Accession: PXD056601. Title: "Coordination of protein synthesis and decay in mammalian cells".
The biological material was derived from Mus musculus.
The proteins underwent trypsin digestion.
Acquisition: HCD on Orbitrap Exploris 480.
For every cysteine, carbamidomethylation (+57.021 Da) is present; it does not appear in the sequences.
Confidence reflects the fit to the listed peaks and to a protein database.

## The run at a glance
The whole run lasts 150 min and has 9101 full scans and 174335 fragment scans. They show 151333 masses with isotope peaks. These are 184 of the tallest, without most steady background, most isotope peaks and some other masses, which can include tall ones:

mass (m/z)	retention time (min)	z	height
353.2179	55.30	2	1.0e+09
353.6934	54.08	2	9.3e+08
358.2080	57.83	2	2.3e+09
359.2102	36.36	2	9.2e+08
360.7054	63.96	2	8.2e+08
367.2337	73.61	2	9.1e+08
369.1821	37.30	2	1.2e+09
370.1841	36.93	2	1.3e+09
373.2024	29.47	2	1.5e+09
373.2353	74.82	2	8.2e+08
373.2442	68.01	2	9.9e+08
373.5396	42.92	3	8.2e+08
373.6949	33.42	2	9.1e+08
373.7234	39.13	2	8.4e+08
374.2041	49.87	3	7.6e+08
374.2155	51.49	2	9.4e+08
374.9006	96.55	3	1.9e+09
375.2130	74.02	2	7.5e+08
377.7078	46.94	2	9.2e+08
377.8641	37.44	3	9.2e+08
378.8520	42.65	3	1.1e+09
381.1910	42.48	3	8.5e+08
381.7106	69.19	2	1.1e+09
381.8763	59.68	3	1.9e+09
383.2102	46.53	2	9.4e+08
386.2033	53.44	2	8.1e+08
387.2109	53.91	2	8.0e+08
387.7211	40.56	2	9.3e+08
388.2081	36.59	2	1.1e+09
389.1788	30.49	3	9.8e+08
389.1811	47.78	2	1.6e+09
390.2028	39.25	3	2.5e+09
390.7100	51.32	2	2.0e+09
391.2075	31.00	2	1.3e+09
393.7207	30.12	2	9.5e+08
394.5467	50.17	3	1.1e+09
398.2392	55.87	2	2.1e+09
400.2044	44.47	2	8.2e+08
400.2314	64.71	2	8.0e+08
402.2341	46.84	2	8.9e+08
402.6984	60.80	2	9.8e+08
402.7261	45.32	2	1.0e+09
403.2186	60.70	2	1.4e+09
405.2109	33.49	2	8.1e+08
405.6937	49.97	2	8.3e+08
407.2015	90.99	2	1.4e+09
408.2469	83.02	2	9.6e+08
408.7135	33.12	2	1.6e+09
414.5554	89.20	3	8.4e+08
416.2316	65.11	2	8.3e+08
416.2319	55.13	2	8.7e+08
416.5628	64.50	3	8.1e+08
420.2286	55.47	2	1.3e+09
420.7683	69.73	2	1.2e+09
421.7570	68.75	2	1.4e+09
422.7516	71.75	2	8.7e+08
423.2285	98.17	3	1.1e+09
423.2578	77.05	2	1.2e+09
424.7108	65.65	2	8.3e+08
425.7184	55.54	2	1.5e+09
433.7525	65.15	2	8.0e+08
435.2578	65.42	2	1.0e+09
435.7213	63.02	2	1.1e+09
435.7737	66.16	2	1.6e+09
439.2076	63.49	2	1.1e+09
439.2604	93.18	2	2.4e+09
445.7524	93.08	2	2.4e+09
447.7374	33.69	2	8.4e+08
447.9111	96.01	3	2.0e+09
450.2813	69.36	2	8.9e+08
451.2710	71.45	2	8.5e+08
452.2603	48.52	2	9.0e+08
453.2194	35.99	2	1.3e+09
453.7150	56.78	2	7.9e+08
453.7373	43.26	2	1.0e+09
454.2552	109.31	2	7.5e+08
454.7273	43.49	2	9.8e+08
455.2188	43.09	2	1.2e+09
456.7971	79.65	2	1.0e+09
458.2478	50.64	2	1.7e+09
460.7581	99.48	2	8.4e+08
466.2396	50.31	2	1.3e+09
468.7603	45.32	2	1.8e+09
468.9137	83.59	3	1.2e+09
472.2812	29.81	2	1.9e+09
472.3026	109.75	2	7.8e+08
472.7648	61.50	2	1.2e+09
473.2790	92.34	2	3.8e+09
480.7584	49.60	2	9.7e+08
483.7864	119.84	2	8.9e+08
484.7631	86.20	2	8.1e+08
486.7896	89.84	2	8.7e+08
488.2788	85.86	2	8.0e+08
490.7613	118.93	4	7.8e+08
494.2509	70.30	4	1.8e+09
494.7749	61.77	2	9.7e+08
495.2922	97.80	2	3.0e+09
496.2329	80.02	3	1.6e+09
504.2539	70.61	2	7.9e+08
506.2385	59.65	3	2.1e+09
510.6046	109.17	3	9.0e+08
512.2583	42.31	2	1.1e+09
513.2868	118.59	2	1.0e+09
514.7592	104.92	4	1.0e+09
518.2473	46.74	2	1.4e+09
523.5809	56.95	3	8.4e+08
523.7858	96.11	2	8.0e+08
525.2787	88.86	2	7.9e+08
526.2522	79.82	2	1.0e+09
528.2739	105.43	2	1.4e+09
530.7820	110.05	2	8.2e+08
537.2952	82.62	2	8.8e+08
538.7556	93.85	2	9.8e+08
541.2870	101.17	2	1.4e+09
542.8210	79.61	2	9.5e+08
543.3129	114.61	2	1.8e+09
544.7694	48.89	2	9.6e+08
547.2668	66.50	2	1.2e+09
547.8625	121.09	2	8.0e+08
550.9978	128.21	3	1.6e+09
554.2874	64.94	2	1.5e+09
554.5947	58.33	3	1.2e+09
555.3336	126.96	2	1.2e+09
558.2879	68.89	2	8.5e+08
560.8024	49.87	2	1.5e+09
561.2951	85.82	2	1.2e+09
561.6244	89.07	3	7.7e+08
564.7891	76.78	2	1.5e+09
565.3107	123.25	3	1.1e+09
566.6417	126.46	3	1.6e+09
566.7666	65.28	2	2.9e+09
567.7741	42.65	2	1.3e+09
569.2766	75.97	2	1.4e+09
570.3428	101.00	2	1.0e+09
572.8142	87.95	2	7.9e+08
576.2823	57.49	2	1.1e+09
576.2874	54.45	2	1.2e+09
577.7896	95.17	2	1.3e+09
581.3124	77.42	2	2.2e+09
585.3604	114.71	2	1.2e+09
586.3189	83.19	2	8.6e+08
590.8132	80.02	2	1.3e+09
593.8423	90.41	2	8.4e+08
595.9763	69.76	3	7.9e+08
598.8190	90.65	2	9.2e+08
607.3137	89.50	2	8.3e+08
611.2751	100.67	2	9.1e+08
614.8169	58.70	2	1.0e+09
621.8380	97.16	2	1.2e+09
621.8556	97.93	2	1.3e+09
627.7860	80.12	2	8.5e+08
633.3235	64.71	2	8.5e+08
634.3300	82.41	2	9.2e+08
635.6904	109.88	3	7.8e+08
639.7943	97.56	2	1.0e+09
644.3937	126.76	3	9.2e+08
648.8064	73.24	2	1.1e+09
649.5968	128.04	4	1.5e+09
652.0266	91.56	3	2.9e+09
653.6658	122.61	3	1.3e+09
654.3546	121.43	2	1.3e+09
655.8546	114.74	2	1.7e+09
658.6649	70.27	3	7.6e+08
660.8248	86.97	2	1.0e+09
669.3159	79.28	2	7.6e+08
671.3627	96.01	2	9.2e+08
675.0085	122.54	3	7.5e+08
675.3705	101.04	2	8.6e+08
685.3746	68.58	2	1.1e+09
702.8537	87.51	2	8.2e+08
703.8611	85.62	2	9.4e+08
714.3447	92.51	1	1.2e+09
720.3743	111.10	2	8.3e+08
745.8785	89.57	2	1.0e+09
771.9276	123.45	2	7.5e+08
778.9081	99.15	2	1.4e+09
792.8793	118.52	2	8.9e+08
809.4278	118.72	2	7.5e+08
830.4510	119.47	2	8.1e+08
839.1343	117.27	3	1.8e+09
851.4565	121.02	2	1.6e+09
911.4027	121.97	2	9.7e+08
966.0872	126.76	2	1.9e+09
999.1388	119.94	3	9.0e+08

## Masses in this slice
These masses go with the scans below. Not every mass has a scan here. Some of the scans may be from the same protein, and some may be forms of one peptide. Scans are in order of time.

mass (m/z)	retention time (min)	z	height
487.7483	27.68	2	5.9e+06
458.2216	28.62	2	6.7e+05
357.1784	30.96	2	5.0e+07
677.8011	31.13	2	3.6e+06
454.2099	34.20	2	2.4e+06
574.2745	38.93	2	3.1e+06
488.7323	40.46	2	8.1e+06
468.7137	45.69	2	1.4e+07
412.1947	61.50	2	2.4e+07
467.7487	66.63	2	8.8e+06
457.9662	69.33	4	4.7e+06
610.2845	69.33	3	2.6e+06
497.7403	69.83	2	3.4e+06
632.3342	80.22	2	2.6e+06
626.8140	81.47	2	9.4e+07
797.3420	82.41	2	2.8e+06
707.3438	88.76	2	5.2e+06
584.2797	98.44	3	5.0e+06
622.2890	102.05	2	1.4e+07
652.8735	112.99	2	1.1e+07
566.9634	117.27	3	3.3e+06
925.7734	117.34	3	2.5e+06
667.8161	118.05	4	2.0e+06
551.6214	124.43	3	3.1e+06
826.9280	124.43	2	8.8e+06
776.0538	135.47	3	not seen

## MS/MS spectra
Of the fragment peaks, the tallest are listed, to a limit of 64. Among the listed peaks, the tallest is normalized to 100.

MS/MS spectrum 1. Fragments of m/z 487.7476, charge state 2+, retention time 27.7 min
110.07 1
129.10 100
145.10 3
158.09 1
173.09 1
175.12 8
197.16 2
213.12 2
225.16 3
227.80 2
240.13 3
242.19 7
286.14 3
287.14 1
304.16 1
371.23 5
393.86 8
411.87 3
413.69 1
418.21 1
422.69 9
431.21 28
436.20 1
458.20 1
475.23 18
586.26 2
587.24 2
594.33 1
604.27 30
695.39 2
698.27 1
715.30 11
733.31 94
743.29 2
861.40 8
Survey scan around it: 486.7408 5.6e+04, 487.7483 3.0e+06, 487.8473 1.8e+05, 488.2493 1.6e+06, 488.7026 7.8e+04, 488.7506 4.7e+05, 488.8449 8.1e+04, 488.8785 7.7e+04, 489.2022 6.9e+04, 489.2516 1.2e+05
Peptide call: LKEEGNER (confidence 99%)
Source protein: Tetratricopeptide repeat protein 1 (Ttc1, Q91Z38)
Peak assignments: {"175.12": "y1", "304.16": "y2", "418.21": "y3", "475.23": "y4", "604.27": "y5", "733.31": "y6", "861.40": "y7", "431.21": "y7++", "242.19": "b2", "371.23": "b3", "158.09": "y1-NH3", "287.14": "y2-NH3", "458.20": "y4-NH3", "586.26": "y5-H2O", "587.24": "y5-NH3", "715.30": "y6-H2O", "422.69": "y7-NH3++", "225.16": "b2-NH3"}

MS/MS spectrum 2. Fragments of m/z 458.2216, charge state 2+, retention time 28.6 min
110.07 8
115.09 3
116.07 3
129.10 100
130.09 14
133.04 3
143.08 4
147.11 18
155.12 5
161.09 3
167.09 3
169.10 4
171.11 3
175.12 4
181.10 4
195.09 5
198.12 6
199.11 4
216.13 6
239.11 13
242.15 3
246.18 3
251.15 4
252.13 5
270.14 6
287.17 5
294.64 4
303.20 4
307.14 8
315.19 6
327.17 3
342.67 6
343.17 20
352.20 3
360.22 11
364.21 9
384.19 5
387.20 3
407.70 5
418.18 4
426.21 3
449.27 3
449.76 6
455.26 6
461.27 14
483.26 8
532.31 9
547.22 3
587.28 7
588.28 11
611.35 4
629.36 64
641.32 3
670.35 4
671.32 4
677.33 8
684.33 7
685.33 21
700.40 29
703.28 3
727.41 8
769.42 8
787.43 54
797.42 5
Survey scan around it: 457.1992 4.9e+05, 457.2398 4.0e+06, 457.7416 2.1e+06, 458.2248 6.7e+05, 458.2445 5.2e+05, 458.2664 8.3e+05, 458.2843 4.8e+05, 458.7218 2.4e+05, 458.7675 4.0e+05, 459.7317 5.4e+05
Peptide call: THIQECK (confidence 90%)
Source protein: Mucolipin-1 (Mcoln1, Q99J21)
Peak assignments: {"147.11": "y1", "307.14": "y2", "677.33": "y5", "407.70": "y6++", "239.11": "b2", "352.20": "b3", "129.10": "y1-H2O", "130.09": "y1-NH3", "418.18": "y3-H2O", "547.22": "y4-NH3", "110.07": "imm. H", "133.04": "imm. C(cam)"}
Likely also present: KSAPATGGVK [z=2] - b2 216.13, y2 246.18, b3 287.17, y3 303.20, y4 360.22, y5 461.27, y6 532.31, y7 629.36, b8 670.35, y8 700.40, b9 769.42, y9 787.43

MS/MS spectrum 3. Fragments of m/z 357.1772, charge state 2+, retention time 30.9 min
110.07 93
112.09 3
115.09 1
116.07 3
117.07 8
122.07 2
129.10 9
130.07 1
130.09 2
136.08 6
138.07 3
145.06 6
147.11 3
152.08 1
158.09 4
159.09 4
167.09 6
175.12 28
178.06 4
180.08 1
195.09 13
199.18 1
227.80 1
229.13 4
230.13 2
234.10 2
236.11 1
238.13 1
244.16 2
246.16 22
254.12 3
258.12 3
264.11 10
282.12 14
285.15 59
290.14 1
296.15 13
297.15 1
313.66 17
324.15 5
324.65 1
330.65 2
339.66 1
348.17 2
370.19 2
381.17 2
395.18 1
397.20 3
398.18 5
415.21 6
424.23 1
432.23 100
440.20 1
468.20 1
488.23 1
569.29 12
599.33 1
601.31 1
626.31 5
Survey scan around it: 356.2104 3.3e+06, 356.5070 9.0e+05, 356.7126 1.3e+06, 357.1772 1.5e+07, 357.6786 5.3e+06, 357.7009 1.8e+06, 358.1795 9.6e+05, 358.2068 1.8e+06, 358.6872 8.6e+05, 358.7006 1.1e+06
Peptide call: no reliable match

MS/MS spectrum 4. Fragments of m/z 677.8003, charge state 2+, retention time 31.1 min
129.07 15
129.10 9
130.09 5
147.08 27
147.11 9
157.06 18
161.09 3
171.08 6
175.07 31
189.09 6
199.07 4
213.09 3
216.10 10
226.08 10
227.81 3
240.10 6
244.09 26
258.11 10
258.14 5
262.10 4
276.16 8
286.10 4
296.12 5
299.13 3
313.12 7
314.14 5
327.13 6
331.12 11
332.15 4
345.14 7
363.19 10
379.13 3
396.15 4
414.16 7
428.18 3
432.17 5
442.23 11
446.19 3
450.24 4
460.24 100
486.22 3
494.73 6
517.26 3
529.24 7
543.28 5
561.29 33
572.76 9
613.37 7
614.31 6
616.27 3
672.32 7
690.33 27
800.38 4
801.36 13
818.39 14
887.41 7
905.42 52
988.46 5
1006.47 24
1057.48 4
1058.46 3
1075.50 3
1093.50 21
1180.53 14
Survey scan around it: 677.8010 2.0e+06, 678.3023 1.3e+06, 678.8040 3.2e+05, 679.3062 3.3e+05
Peptide call: no peptide assigned

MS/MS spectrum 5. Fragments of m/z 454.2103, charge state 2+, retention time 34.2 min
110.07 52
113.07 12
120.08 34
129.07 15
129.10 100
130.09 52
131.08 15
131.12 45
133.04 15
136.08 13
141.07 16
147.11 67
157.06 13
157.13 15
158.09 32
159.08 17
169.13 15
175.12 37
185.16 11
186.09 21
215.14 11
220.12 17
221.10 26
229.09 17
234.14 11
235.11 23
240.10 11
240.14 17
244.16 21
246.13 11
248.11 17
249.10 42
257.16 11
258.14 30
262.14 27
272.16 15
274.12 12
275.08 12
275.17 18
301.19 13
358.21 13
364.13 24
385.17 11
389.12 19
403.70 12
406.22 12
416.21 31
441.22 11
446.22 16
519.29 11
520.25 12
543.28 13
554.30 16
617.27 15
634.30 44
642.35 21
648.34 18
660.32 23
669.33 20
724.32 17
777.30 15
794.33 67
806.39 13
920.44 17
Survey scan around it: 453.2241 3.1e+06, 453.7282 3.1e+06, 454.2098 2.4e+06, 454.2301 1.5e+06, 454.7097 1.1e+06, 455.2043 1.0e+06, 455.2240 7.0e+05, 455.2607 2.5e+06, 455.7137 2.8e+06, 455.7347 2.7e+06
Peptide call: LCNNMQK (confidence 99%)
Source protein: Spliceosome associated factor 3, U4/U6 recycling protein (Sart3, Q9JLI8)
Peak assignments: {"147.11": "y1", "275.17": "y2", "406.22": "y3", "520.25": "y4", "634.30": "y5", "794.33": "y6", "274.12": "b2", "129.10": "y1-H2O", "130.09": "y1-NH3", "257.16": "y2-H2O", "258.14": "y2-NH3", "617.27": "y5-NH3", "777.30": "y6-NH3", "246.13": "a2", "133.04": "imm. C(cam)"}
Likely also present: TGGQVNHDLHER [z=3] - b2 159.08, y1 175.12, y3 441.22, y4 554.30, y5 669.33, y6 806.39, y7 920.44

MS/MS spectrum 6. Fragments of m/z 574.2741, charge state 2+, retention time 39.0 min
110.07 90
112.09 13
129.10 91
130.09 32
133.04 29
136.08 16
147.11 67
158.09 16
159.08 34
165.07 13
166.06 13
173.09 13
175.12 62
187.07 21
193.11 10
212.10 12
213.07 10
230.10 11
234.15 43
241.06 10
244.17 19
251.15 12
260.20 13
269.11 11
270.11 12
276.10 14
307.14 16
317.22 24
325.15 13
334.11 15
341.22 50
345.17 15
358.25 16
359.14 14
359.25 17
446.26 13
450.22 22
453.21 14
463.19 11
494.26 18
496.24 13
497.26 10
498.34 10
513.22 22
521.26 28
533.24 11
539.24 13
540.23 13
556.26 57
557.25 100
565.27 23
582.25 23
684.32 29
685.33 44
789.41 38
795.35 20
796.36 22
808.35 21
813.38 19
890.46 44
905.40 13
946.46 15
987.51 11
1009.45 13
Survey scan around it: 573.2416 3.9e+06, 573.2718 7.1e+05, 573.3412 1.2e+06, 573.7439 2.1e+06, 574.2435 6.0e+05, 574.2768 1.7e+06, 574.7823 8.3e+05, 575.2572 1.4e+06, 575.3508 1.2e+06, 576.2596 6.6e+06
Peptide call: CPTSQQEGLK (confidence 99%)
Source protein: Collagen alpha-1(XVI) chain (Col16a1, Q8BLX7)
Peak assignments: {"147.11": "y1", "260.20": "y2", "317.22": "y3", "446.26": "y4", "789.41": "y7", "890.46": "y8", "987.51": "y9", "494.26": "y9++", "359.14": "b3", "129.10": "y1-H2O", "130.09": "y1-NH3", "133.04": "a1", "230.10": "a2", "565.27": "prec-H2O++"}
Likely also present: DAM[Oxidation]QYASESK [z=2] - b2 187.07, y2 234.15, b3 334.11, y4 450.22, y5 521.26, y6 684.32

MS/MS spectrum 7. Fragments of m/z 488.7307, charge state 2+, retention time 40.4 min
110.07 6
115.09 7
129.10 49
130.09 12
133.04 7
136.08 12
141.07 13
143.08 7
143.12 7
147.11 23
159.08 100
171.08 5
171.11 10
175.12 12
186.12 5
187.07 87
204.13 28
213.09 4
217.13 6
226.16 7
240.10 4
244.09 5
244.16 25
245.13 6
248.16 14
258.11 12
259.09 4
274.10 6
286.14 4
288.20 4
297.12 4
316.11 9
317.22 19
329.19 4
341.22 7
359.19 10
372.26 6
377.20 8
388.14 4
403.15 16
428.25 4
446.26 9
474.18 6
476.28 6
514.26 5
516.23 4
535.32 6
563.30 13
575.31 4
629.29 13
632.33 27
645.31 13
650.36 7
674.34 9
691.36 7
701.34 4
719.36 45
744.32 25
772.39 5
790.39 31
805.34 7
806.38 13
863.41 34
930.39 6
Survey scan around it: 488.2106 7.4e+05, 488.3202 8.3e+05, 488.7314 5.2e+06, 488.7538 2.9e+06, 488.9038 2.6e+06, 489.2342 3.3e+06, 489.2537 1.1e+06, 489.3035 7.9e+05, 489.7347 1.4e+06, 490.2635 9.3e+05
Peptide call: DAASGEEIGK (confidence 99%)
Source protein: Thimet oligopeptidase (Thop1, Q8C1A5)
Peak assignments: {"147.11": "y1", "204.13": "y2", "317.22": "y3", "446.26": "y4", "575.31": "y5", "632.33": "y6", "719.36": "y7", "790.39": "y8", "187.07": "b2", "258.11": "b3", "129.10": "y1-H2O", "130.09": "y1-NH3", "186.12": "y2-H2O", "428.25": "y4-H2O", "701.34": "y7-H2O", "772.39": "y8-H2O", "240.10": "b3-H2O", "159.08": "a2", "115.09": "int. AA-CO", "143.08": "int. AA", "143.12": "int. IG-CO", "171.11": "int. IG", "259.09": "int. EE", "274.10": "int. SGE", "316.11": "int. GEE", "403.15": "int. SGEE"}
Likely also present: LRDEDDADYKPK [z=3] - y2 244.16, y3 372.26, b4 514.26, y4 535.32, b5 629.29, b6 744.32

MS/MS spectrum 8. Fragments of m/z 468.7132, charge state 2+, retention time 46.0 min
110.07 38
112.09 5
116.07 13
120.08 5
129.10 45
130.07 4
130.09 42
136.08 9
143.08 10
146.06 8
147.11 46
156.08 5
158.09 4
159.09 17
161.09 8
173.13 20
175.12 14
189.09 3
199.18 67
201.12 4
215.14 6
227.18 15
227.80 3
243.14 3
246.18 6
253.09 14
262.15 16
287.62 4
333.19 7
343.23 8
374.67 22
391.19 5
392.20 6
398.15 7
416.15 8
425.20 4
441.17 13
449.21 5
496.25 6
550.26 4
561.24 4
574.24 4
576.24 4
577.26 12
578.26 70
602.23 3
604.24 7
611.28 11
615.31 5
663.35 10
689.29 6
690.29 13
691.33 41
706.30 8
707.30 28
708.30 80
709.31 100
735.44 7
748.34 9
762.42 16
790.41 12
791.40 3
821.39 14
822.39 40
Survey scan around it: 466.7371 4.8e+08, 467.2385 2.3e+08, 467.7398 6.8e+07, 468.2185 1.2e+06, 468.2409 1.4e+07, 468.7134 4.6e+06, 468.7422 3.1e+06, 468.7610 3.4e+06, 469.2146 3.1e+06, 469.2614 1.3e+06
Peptide call: STHDYWK (confidence 99%)
Source protein: Inorganic pyrophosphatase (Ppa1, Q9D819)
Peak assignments: {"147.11": "y1", "333.19": "y2", "496.25": "y3", "611.28": "y4", "748.34": "y5", "374.67": "y5++", "425.20": "y6++", "189.09": "b2", "441.17": "b4", "604.24": "b5", "129.10": "y1-H2O", "130.09": "y1-NH3", "161.09": "a2", "576.24": "a5", "602.23": "int. HDYW", "110.07": "imm. H", "136.08": "imm. Y", "159.09": "imm. W"}

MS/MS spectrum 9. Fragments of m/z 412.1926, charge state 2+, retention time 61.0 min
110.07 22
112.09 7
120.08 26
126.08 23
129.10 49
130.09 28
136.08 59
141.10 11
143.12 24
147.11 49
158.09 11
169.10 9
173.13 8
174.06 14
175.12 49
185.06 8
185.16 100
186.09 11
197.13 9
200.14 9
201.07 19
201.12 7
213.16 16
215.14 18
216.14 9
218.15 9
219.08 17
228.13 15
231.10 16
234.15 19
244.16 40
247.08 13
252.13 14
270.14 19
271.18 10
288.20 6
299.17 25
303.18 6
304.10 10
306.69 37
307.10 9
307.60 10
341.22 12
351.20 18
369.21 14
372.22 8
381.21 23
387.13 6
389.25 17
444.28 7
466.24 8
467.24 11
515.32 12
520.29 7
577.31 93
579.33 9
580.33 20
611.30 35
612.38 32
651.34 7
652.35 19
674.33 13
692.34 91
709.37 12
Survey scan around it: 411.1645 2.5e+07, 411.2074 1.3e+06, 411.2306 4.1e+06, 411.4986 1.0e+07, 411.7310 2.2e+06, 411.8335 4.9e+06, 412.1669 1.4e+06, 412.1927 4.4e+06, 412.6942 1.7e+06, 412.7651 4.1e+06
Peptide call: MDGMTIR (confidence 99%)
Source protein: Spliceosome associated factor 3, U4/U6 recycling protein (Sart3, Q9JLI8)
Peak assignments: {"175.12": "y1", "288.20": "y2", "389.25": "y3", "520.29": "y4", "577.31": "y5", "692.34": "y6", "247.08": "b2", "304.10": "b3", "158.09": "y1-NH3", "271.18": "y2-NH3", "372.22": "y3-NH3", "252.13": "y4-NH3++", "674.33": "y6-H2O", "219.08": "a2", "112.09": "imm. R-NH3"}

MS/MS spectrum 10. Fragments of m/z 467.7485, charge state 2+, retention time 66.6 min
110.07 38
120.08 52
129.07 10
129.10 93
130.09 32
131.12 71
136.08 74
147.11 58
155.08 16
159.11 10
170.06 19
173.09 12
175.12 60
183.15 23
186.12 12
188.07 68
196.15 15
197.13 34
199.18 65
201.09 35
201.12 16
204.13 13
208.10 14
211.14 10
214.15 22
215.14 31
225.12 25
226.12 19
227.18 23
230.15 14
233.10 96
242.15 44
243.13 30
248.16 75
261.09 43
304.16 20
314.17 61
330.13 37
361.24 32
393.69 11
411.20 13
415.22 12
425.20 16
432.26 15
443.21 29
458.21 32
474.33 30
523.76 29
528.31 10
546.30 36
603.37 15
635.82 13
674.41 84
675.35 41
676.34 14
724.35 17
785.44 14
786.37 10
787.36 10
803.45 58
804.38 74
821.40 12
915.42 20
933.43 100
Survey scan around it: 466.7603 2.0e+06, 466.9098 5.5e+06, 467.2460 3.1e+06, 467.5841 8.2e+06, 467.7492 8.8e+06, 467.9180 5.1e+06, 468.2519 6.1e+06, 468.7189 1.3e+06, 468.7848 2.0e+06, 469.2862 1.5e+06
Peptide call: MEAELITK (confidence 99%)
Source protein: Negative elongation factor B (Nelfb, Q8C4Y3)
Peak assignments: {"147.11": "y1", "248.16": "y2", "361.24": "y3", "474.33": "y4", "603.37": "y5", "674.41": "y6", "803.45": "y7", "261.09": "b2", "129.10": "y1-H2O", "130.09": "y1-NH3", "230.15": "y2-H2O", "785.44": "y7-H2O", "233.10": "a2", "314.17": "int. AEL", "330.13": "int. EAE", "443.21": "int. EAEL"}
Likely also present: LQLLEEENKER [z=3] - y1 175.12, b2 242.15, y2 304.16, y3 432.26, y4 546.30, y6 804.38, y7 933.43

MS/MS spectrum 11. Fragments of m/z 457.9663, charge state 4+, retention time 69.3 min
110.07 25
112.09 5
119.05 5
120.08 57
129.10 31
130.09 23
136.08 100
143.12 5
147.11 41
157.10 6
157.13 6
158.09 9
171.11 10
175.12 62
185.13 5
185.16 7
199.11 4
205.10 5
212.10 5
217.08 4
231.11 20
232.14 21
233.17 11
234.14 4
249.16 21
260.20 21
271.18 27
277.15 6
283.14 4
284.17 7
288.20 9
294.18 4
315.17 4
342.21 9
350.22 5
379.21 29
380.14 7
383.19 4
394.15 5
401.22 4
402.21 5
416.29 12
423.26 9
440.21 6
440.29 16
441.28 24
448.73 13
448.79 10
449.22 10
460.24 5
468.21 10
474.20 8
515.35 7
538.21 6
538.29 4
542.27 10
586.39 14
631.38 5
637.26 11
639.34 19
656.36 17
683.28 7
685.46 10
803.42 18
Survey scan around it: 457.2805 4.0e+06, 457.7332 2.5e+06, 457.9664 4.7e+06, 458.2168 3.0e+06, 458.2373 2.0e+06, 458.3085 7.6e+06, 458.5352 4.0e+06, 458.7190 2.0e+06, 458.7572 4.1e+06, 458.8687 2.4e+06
Peptide call: LVHDMSHPPSGEYFGR (confidence 90%)
Source protein: Thyroid receptor-interacting protein 6 (Trip6, Q9Z1Y4)
Peak assignments: {"175.12": "y1", "232.14": "y2", "379.21": "y3", "542.27": "y4", "350.22": "b3", "158.09": "y1-NH3", "185.16": "a2", "468.21": "int. PPSGE", "110.07": "imm. H", "112.09": "imm. R-NH3", "120.08": "imm. F", "136.08": "imm. Y"}

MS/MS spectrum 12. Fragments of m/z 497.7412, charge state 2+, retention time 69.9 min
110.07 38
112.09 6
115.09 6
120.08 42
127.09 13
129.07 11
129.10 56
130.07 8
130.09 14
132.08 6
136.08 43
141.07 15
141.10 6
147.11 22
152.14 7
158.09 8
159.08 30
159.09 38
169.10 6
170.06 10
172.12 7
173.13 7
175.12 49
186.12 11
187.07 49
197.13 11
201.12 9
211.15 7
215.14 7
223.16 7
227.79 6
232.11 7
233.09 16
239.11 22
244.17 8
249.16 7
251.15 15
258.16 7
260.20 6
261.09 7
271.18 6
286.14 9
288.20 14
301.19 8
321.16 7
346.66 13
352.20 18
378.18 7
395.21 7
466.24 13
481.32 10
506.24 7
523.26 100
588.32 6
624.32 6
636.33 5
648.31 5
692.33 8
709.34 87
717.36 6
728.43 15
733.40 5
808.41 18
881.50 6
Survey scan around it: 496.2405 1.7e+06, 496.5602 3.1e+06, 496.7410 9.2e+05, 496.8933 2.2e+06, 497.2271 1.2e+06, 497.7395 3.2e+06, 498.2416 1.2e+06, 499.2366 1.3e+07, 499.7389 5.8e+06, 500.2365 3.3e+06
Peptide call: GEVWGAGYR (confidence 99%)
Source protein: Thyroid receptor-interacting protein 6 (Trip6, Q9Z1Y4)
Peak assignments: {"175.12": "y1", "395.21": "y3", "466.24": "y4", "523.26": "y5", "709.34": "y6", "808.41": "y7", "187.07": "b2", "286.14": "b3", "158.09": "y1-NH3", "321.16": "y2-NH3", "378.18": "y3-NH3", "506.24": "y5-NH3", "692.33": "y6-NH3", "346.66": "y6-NH3++", "159.08": "a2", "129.07": "int. GA", "112.09": "imm. R-NH3", "136.08": "imm. Y", "159.09": "imm. W"}

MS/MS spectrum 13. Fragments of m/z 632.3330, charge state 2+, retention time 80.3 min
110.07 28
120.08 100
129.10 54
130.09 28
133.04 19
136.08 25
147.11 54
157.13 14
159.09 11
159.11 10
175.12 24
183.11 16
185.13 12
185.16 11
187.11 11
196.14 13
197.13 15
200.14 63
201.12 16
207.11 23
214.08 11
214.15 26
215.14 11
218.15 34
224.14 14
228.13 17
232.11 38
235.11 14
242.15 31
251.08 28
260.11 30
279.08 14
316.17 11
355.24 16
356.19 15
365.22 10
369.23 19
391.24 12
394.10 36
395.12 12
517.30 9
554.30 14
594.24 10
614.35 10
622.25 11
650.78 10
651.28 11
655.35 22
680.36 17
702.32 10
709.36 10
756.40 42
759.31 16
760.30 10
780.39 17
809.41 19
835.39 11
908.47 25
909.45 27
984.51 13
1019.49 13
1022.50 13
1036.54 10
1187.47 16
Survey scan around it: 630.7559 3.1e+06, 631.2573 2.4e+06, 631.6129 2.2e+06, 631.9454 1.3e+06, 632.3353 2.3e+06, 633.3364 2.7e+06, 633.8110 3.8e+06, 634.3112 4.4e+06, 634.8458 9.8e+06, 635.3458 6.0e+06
Peptide call: QLIEATNEFAK (confidence 95%)
Source protein: Coiled-coil domain-containing protein 90B, mitochondrial (Ccdc90b, Q8C3X2)
Peak assignments: {"147.11": "y1", "218.15": "y2", "365.22": "y3", "709.36": "y6", "780.39": "y7", "909.45": "y8", "1022.50": "y9", "242.15": "b2", "355.24": "b3", "129.10": "y1-H2O", "130.09": "y1-NH3", "200.14": "y2-H2O", "201.12": "y2-NH3", "224.14": "b2-H2O", "214.15": "a2", "120.08": "imm. F"}
Likely also present: NLQVEYEQLK [z=2] - b2 228.13, b3 356.19, y4 517.30, y5 680.36, y6 809.41, y7 908.47

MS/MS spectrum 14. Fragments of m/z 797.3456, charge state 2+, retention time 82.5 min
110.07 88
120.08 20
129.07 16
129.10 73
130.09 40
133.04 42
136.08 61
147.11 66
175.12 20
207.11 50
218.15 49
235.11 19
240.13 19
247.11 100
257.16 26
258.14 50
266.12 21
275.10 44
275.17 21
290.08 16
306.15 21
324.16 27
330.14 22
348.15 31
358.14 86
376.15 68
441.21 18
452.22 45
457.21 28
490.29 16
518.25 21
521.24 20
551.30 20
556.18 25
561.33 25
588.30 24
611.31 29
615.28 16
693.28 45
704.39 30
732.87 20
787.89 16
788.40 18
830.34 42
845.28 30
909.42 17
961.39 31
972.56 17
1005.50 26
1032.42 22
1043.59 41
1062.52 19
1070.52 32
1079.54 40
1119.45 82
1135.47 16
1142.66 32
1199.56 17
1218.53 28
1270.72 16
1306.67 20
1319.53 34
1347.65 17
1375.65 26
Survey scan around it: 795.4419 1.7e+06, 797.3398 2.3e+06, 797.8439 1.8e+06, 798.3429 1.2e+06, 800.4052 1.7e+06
Peptide call: AYCESCYVATLEK (confidence 99%)
Source protein: Thyroid receptor-interacting protein 6 (Trip6, Q9Z1Y4)
Peak assignments: {"147.11": "y1", "490.29": "y4", "561.33": "y5", "1070.52": "y9", "1199.56": "y10", "235.11": "b2", "129.10": "y1-H2O", "130.09": "y1-NH3", "258.14": "y2-H2O", "207.11": "a2", "133.04": "imm. C(cam)", "136.08": "imm. Y"}

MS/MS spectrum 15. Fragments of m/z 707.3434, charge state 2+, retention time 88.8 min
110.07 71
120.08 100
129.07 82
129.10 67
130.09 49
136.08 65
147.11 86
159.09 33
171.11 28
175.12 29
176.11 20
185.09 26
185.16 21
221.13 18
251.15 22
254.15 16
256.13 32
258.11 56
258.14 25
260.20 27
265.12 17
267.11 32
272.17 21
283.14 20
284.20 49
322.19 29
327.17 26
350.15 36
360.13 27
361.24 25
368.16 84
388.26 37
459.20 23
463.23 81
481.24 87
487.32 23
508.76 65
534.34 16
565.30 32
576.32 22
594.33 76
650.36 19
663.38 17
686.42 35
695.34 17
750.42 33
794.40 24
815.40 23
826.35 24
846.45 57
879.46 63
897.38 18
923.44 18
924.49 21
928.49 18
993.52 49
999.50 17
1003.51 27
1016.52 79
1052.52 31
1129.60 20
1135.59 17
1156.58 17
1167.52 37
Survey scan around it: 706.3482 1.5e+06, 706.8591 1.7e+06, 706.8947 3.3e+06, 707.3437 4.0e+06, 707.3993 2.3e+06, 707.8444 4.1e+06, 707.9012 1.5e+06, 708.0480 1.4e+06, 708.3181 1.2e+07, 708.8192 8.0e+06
Peptide call: GAEYFCAQVLQK (confidence 99%)
Source protein: Isoform 2 of CLIP-associating protein 2 (Clasp2, Q8BRT1-5) (or a close relative)
Peak assignments: {"147.11": "y1", "388.26": "y3", "487.32": "y4", "686.42": "y6", "846.45": "y7", "993.52": "y8", "1156.58": "y9", "129.07": "b2", "258.11": "b3", "129.10": "y1-H2O", "130.09": "y1-NH3", "258.14": "y2-NH3", "360.13": "int. CAQ", "459.20": "int. CAQV", "120.08": "imm. F", "136.08": "imm. Y"}
Likely also present: IGILHENFQTLK [z=2] - b2 171.11, y2 260.20, b3 284.20, y3 361.24, b5 534.34, b6 663.38, y6 750.42, y7 879.46, b8 924.49, y8 1016.52, y9 1129.60

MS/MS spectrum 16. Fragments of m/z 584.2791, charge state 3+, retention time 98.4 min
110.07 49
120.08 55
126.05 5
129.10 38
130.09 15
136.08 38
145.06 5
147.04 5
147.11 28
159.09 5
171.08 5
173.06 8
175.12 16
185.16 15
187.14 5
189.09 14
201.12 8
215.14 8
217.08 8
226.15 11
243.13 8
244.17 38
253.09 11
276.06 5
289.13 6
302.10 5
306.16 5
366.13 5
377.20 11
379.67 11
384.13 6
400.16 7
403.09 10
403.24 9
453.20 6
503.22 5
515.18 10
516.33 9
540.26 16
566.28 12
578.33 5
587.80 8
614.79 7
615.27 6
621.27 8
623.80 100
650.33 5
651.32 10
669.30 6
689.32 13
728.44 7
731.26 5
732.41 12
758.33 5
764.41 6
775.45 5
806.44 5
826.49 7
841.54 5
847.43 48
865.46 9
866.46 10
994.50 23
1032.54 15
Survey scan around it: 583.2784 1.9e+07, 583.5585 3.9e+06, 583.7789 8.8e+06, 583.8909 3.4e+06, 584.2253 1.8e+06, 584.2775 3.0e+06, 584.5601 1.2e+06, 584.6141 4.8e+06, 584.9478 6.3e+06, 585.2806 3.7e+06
Peptide call: SEDCKVPEDLFNGLK (confidence 90%)
Source protein: Tetratricopeptide repeat protein 1 (Ttc1, Q91Z38)
Peak assignments: {"147.11": "y1", "578.33": "y5", "806.44": "y7", "1032.54": "y9", "217.08": "b2", "129.10": "y1-H2O", "130.09": "y1-NH3", "189.09": "a2", "120.08": "imm. F"}

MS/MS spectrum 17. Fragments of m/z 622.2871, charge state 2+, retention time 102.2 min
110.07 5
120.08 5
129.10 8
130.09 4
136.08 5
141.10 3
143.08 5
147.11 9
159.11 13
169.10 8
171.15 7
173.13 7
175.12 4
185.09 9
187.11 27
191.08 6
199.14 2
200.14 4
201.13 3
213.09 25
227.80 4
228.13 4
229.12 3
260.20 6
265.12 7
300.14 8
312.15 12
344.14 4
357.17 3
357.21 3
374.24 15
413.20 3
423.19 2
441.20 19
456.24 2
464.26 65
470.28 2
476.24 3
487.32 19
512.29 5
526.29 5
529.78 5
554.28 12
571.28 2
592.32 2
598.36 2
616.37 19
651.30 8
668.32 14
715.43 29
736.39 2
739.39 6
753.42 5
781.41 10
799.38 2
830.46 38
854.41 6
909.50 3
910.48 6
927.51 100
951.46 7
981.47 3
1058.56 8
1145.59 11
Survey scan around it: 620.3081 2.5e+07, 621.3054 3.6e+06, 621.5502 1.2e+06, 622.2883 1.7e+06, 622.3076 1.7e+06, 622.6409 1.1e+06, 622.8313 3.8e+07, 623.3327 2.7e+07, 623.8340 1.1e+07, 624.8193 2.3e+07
Peptide call: EYPDFNFVGR (confidence 90%)
Source protein: KH domain-containing RNA-binding protein QKI (Qki, Q9QYS9)
Peak assignments: {"175.12": "y1", "592.32": "y5", "739.39": "y6", "854.41": "y7", "951.46": "y8", "476.24": "y8++", "265.12": "a2", "120.08": "imm. F", "136.08": "imm. Y"}
Likely also present: VSMPDVELNLK [z=2] - y1 147.11, b2 187.11, y2 260.20, y3 374.24, y4 487.32, y5 616.37, y6 715.43, y7 830.46, y8 927.51, y9 1058.56, y10 1145.59

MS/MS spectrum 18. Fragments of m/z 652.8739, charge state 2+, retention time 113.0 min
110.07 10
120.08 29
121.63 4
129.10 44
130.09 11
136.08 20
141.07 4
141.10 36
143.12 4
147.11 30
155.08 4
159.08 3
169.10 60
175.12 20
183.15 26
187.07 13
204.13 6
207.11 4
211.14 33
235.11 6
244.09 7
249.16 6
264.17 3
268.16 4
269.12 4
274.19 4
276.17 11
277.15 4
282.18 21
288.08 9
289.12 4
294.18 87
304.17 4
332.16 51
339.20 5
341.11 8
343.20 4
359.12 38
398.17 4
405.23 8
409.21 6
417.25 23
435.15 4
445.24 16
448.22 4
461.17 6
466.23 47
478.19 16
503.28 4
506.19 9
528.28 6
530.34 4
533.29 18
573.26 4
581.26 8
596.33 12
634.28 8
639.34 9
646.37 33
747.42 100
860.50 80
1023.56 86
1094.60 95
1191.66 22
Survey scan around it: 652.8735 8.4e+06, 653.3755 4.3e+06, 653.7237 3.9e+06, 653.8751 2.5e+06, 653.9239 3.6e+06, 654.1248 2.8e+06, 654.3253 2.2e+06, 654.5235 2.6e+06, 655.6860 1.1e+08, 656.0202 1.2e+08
Peptide call: LPAYLTIQMVR (confidence 99%)
Source protein: Ubiquitin carboxyl-terminal hydrolase 14 (Usp14, Q9JMA1)
Peak assignments: {"175.12": "y1", "274.19": "y2", "405.23": "y3", "533.29": "y4", "646.37": "y5", "747.42": "y6", "860.50": "y7", "1023.56": "y8", "1094.60": "y9", "1191.66": "y10", "596.33": "y10++", "211.14": "b2", "282.18": "b3", "445.24": "b4", "503.28": "y8-H2O++", "264.17": "b3-H2O", "183.15": "a2", "417.25": "a4", "141.10": "int. PA-CO", "169.10": "int. PA", "207.11": "int. AY-CO", "235.11": "int. AY", "332.16": "int. PAY", "343.20": "int. TIQ", "136.08": "imm. Y"}

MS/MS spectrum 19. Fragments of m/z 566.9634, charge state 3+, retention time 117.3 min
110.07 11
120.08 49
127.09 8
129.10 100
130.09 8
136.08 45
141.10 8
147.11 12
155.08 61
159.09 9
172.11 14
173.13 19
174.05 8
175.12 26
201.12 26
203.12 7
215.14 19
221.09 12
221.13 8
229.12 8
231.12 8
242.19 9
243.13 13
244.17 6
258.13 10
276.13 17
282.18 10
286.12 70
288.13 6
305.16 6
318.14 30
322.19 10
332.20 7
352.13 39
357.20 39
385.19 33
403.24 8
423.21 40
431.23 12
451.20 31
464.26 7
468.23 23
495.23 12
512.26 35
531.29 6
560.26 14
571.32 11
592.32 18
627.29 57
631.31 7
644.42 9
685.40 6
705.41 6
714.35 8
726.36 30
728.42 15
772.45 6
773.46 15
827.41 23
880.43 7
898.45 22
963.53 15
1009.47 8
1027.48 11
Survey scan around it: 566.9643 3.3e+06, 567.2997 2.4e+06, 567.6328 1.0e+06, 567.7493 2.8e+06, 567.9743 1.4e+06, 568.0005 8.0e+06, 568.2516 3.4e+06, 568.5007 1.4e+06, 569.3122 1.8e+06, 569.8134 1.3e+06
Peptide call: LKPGYLEATVDW[Trp->Kynurenin]FR (confidence 90%)
Source protein: Inorganic pyrophosphatase (Ppa1, Q9D819)
Peak assignments: {"175.12": "y1", "322.19": "y2", "512.26": "y3", "627.29": "y4", "726.36": "y5", "827.41": "y6", "898.45": "y7", "1027.48": "y8", "242.19": "b2", "305.16": "y2-NH3", "495.23": "y3-NH3", "880.43": "y7-H2O", "1009.47": "y8-H2O", "318.14": "int. PGY", "431.23": "int. PGYL", "631.31": "int. PGYLEA", "120.08": "imm. F", "136.08": "imm. Y", "159.09": "imm. W"}

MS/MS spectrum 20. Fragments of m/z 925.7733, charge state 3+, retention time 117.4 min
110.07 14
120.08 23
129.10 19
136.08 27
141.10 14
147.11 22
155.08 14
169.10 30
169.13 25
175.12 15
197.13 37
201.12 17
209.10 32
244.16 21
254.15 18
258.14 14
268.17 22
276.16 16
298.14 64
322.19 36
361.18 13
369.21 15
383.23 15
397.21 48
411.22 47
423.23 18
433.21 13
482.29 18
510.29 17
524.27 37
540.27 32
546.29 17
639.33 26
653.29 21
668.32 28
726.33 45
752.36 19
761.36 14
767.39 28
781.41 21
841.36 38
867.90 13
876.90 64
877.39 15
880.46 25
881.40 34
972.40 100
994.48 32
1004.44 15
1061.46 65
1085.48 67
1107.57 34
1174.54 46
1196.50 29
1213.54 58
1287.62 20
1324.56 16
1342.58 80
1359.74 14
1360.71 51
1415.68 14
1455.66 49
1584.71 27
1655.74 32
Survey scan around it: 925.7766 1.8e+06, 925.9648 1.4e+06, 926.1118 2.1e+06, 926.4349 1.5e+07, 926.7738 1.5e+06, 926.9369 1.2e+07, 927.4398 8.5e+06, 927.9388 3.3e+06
Peptide call: no reliable match

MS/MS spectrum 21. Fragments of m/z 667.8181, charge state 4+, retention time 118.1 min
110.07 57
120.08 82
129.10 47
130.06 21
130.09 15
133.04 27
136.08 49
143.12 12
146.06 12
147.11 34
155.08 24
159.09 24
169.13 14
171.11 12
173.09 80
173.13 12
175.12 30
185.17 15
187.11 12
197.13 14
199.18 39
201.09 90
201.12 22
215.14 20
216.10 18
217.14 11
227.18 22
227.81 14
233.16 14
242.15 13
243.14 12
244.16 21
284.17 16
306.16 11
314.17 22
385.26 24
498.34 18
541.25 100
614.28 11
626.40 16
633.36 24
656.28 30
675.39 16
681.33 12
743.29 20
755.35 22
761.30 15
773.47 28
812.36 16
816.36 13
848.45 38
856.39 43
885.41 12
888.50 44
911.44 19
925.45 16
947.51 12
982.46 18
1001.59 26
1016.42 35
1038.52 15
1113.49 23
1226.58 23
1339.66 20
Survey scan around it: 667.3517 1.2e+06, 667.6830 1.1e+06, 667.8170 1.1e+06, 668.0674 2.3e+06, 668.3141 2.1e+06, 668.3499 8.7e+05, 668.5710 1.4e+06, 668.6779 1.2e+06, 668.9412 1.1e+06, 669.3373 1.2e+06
Peptide call: AELLMSLHDLDVSDICTVDPCHK (confidence 90%)
Source protein: Negative elongation factor B (Nelfb, Q8C4Y3)
Peak assignments: {"147.11": "y1", "284.17": "y2", "541.25": "y4", "656.28": "y5", "755.35": "y6", "856.39": "y7", "201.09": "b2", "314.17": "b3", "129.10": "y1-H2O", "130.09": "y1-NH3", "173.09": "a2", "110.07": "imm. H", "133.04": "imm. C(cam)"}
Likely also present: YHQCATIQLDFQLPIR [z=3] - y1 175.12, y3 385.26, y4 498.34, y5 626.40, b6 761.30, y6 773.47, y7 888.50

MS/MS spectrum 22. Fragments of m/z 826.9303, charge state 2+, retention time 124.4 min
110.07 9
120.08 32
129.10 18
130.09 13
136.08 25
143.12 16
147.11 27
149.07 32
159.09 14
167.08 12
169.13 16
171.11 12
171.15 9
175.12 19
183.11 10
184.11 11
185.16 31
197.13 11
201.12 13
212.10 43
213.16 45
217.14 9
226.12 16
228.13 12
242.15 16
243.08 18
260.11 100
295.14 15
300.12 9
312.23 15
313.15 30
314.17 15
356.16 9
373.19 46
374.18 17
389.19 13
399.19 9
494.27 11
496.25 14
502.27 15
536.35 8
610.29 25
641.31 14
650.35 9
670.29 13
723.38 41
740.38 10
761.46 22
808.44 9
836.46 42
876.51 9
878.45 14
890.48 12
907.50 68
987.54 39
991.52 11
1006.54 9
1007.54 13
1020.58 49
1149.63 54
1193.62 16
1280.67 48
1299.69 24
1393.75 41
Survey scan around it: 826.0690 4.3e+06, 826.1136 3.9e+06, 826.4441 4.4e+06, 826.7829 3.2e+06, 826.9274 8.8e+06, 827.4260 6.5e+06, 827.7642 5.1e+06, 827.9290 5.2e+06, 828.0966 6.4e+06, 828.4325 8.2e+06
Peptide call: MQLMELAILNGTYR (confidence 99%)
Source protein: KH domain-containing RNA-binding protein QKI (Qki, Q9QYS9)
Peak assignments: {"175.12": "y1", "496.25": "y4", "610.29": "y5", "723.38": "y6", "836.46": "y7", "907.50": "y8", "1020.58": "y9", "1149.63": "y10", "1280.67": "y11", "1393.75": "y12", "260.11": "b2", "373.19": "b3", "243.08": "b2-NH3", "356.16": "b3-NH3", "228.13": "int. LN", "242.15": "int. QL", "314.17": "int. ELA", "136.08": "imm. Y"}

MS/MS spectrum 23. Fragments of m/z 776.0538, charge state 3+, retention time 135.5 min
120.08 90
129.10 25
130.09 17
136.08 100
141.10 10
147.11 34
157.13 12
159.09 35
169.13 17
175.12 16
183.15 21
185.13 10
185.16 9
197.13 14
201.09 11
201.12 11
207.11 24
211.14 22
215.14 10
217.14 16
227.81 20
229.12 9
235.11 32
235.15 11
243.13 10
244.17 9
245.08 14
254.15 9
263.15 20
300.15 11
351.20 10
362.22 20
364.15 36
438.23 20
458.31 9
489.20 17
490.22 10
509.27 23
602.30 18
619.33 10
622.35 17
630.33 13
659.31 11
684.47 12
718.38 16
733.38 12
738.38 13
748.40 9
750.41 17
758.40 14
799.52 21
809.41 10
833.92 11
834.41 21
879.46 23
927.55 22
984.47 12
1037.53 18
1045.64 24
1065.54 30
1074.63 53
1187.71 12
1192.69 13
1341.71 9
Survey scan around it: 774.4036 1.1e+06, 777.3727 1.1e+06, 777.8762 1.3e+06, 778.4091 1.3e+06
Peptide call: LMDEVAPPMYIWEQLASGFK picked at isotope +1 (confidence 99%)
Source protein: Isoform 2 of CLIP-associating protein 2 (Clasp2, Q8BRT1-5) (or a close relative)
Peak assignments: {"147.11": "y1", "351.20": "y3", "438.23": "y4", "509.27": "y5", "622.35": "y6", "750.41": "y7", "879.46": "y8", "1065.54": "y9", "833.92": "y14++", "489.20": "b4", "659.31": "b6", "129.10": "y1-H2O", "130.09": "y1-NH3", "733.38": "y7-NH3", "217.14": "a2", "157.13": "int. LA-CO", "185.13": "int. LA", "201.12": "int. EV-CO", "229.12": "int. EV", "245.08": "int. DE", "300.15": "int. EVA", "602.30": "int. PPMYI", "120.08": "imm. F", "136.08": "imm. Y", "159.09": "imm. W", "834.41": "y14++ isotope"}

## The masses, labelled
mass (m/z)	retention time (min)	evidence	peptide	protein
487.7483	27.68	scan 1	LKEEGNER	Ttc1
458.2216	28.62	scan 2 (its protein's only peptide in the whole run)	THIQECK	Mcoln1 (rests on one peptide)
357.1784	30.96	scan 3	not assigned	-
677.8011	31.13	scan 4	not assigned	-
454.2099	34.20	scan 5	LCNNMQK	Sart3
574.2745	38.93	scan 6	CPTSQQEGLK	Col16a1
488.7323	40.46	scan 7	DAASGEEIGK	Thop1
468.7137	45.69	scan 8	STHDYWK	Ppa1
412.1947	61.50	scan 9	MDGMTIR	Sart3
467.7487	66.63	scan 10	MEAELITK	Nelfb
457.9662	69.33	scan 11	LVHDMSHPPSGEYFGR	Trip6
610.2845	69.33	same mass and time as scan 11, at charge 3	LVHDMSHPPSGEYFGR	Trip6
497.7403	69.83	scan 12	GEVWGAGYR	Trip6
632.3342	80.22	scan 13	QLIEATNEFAK	Ccdc90b
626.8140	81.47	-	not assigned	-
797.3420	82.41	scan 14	AYCESCYVATLEK	Trip6
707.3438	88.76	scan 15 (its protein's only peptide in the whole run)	GAEYFCAQVLQK	Clasp2 (or a close relative) (rests on one peptide)
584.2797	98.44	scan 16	SEDCKVPEDLFNGLK	Ttc1
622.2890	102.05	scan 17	EYPDFNFVGR	Qki
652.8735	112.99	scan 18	LPAYLTIQMVR	Usp14
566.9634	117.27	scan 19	LKPGYLEATVDW[Trp->Kynurenin]FR	Ppa1
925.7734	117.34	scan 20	not assigned	-
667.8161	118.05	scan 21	AELLMSLHDLDVSDICTVDPCHK	Nelfb
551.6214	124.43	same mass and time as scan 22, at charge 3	MQLMELAILNGTYR	Qki
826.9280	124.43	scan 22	MQLMELAILNGTYR	Qki
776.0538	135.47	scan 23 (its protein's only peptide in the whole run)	LMDEVAPPMYIWEQLASGFK picked at isotope +1	Clasp2 (or a close relative) (rests on one peptide)

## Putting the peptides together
- Scans 1 and 16: 2 peptides of Tetratricopeptide repeat protein 1 (Ttc1, Q91Z38). These scans cover residues 5-19 and 119-126 of its 292 residues.
- Scans 5 and 9: 2 peptides of Spliceosome associated factor 3, U4/U6 recycling protein (Sart3, Q9JLI8). These scans cover residues 486-492 and 861-867 of its 962 residues.
- Scans 8 and 19: 2 peptides of Inorganic pyrophosphatase (Ppa1, Q9D819). These scans cover residues 178-191 and 222-228 of its 289 residues.
- Scans 10 and 21: 2 peptides of Negative elongation factor B (Nelfb, Q8C4Y3). These scans cover residues 239-261 and 365-372 of its 580 residues.
- Scans 11, 12 and 14: 3 peptides of Thyroid receptor-interacting protein 6 (Trip6, Q9Z1Y4). These scans cover residues 210-218, 267-282 and 330-342 of its 480 residues.
- Scans 15 and 23: 2 peptides of Isoform 2 of CLIP-associating protein 2 (Clasp2, Q8BRT1-5). These scans cover residues 5-16 and 118-137 of its 600 residues. Each could also come from a close relative.
- Scans 17 and 22: 2 peptides of KH domain-containing RNA-binding protein QKI (Qki, Q9QYS9). These scans cover residues 92-101 and 192-205 of its 341 residues.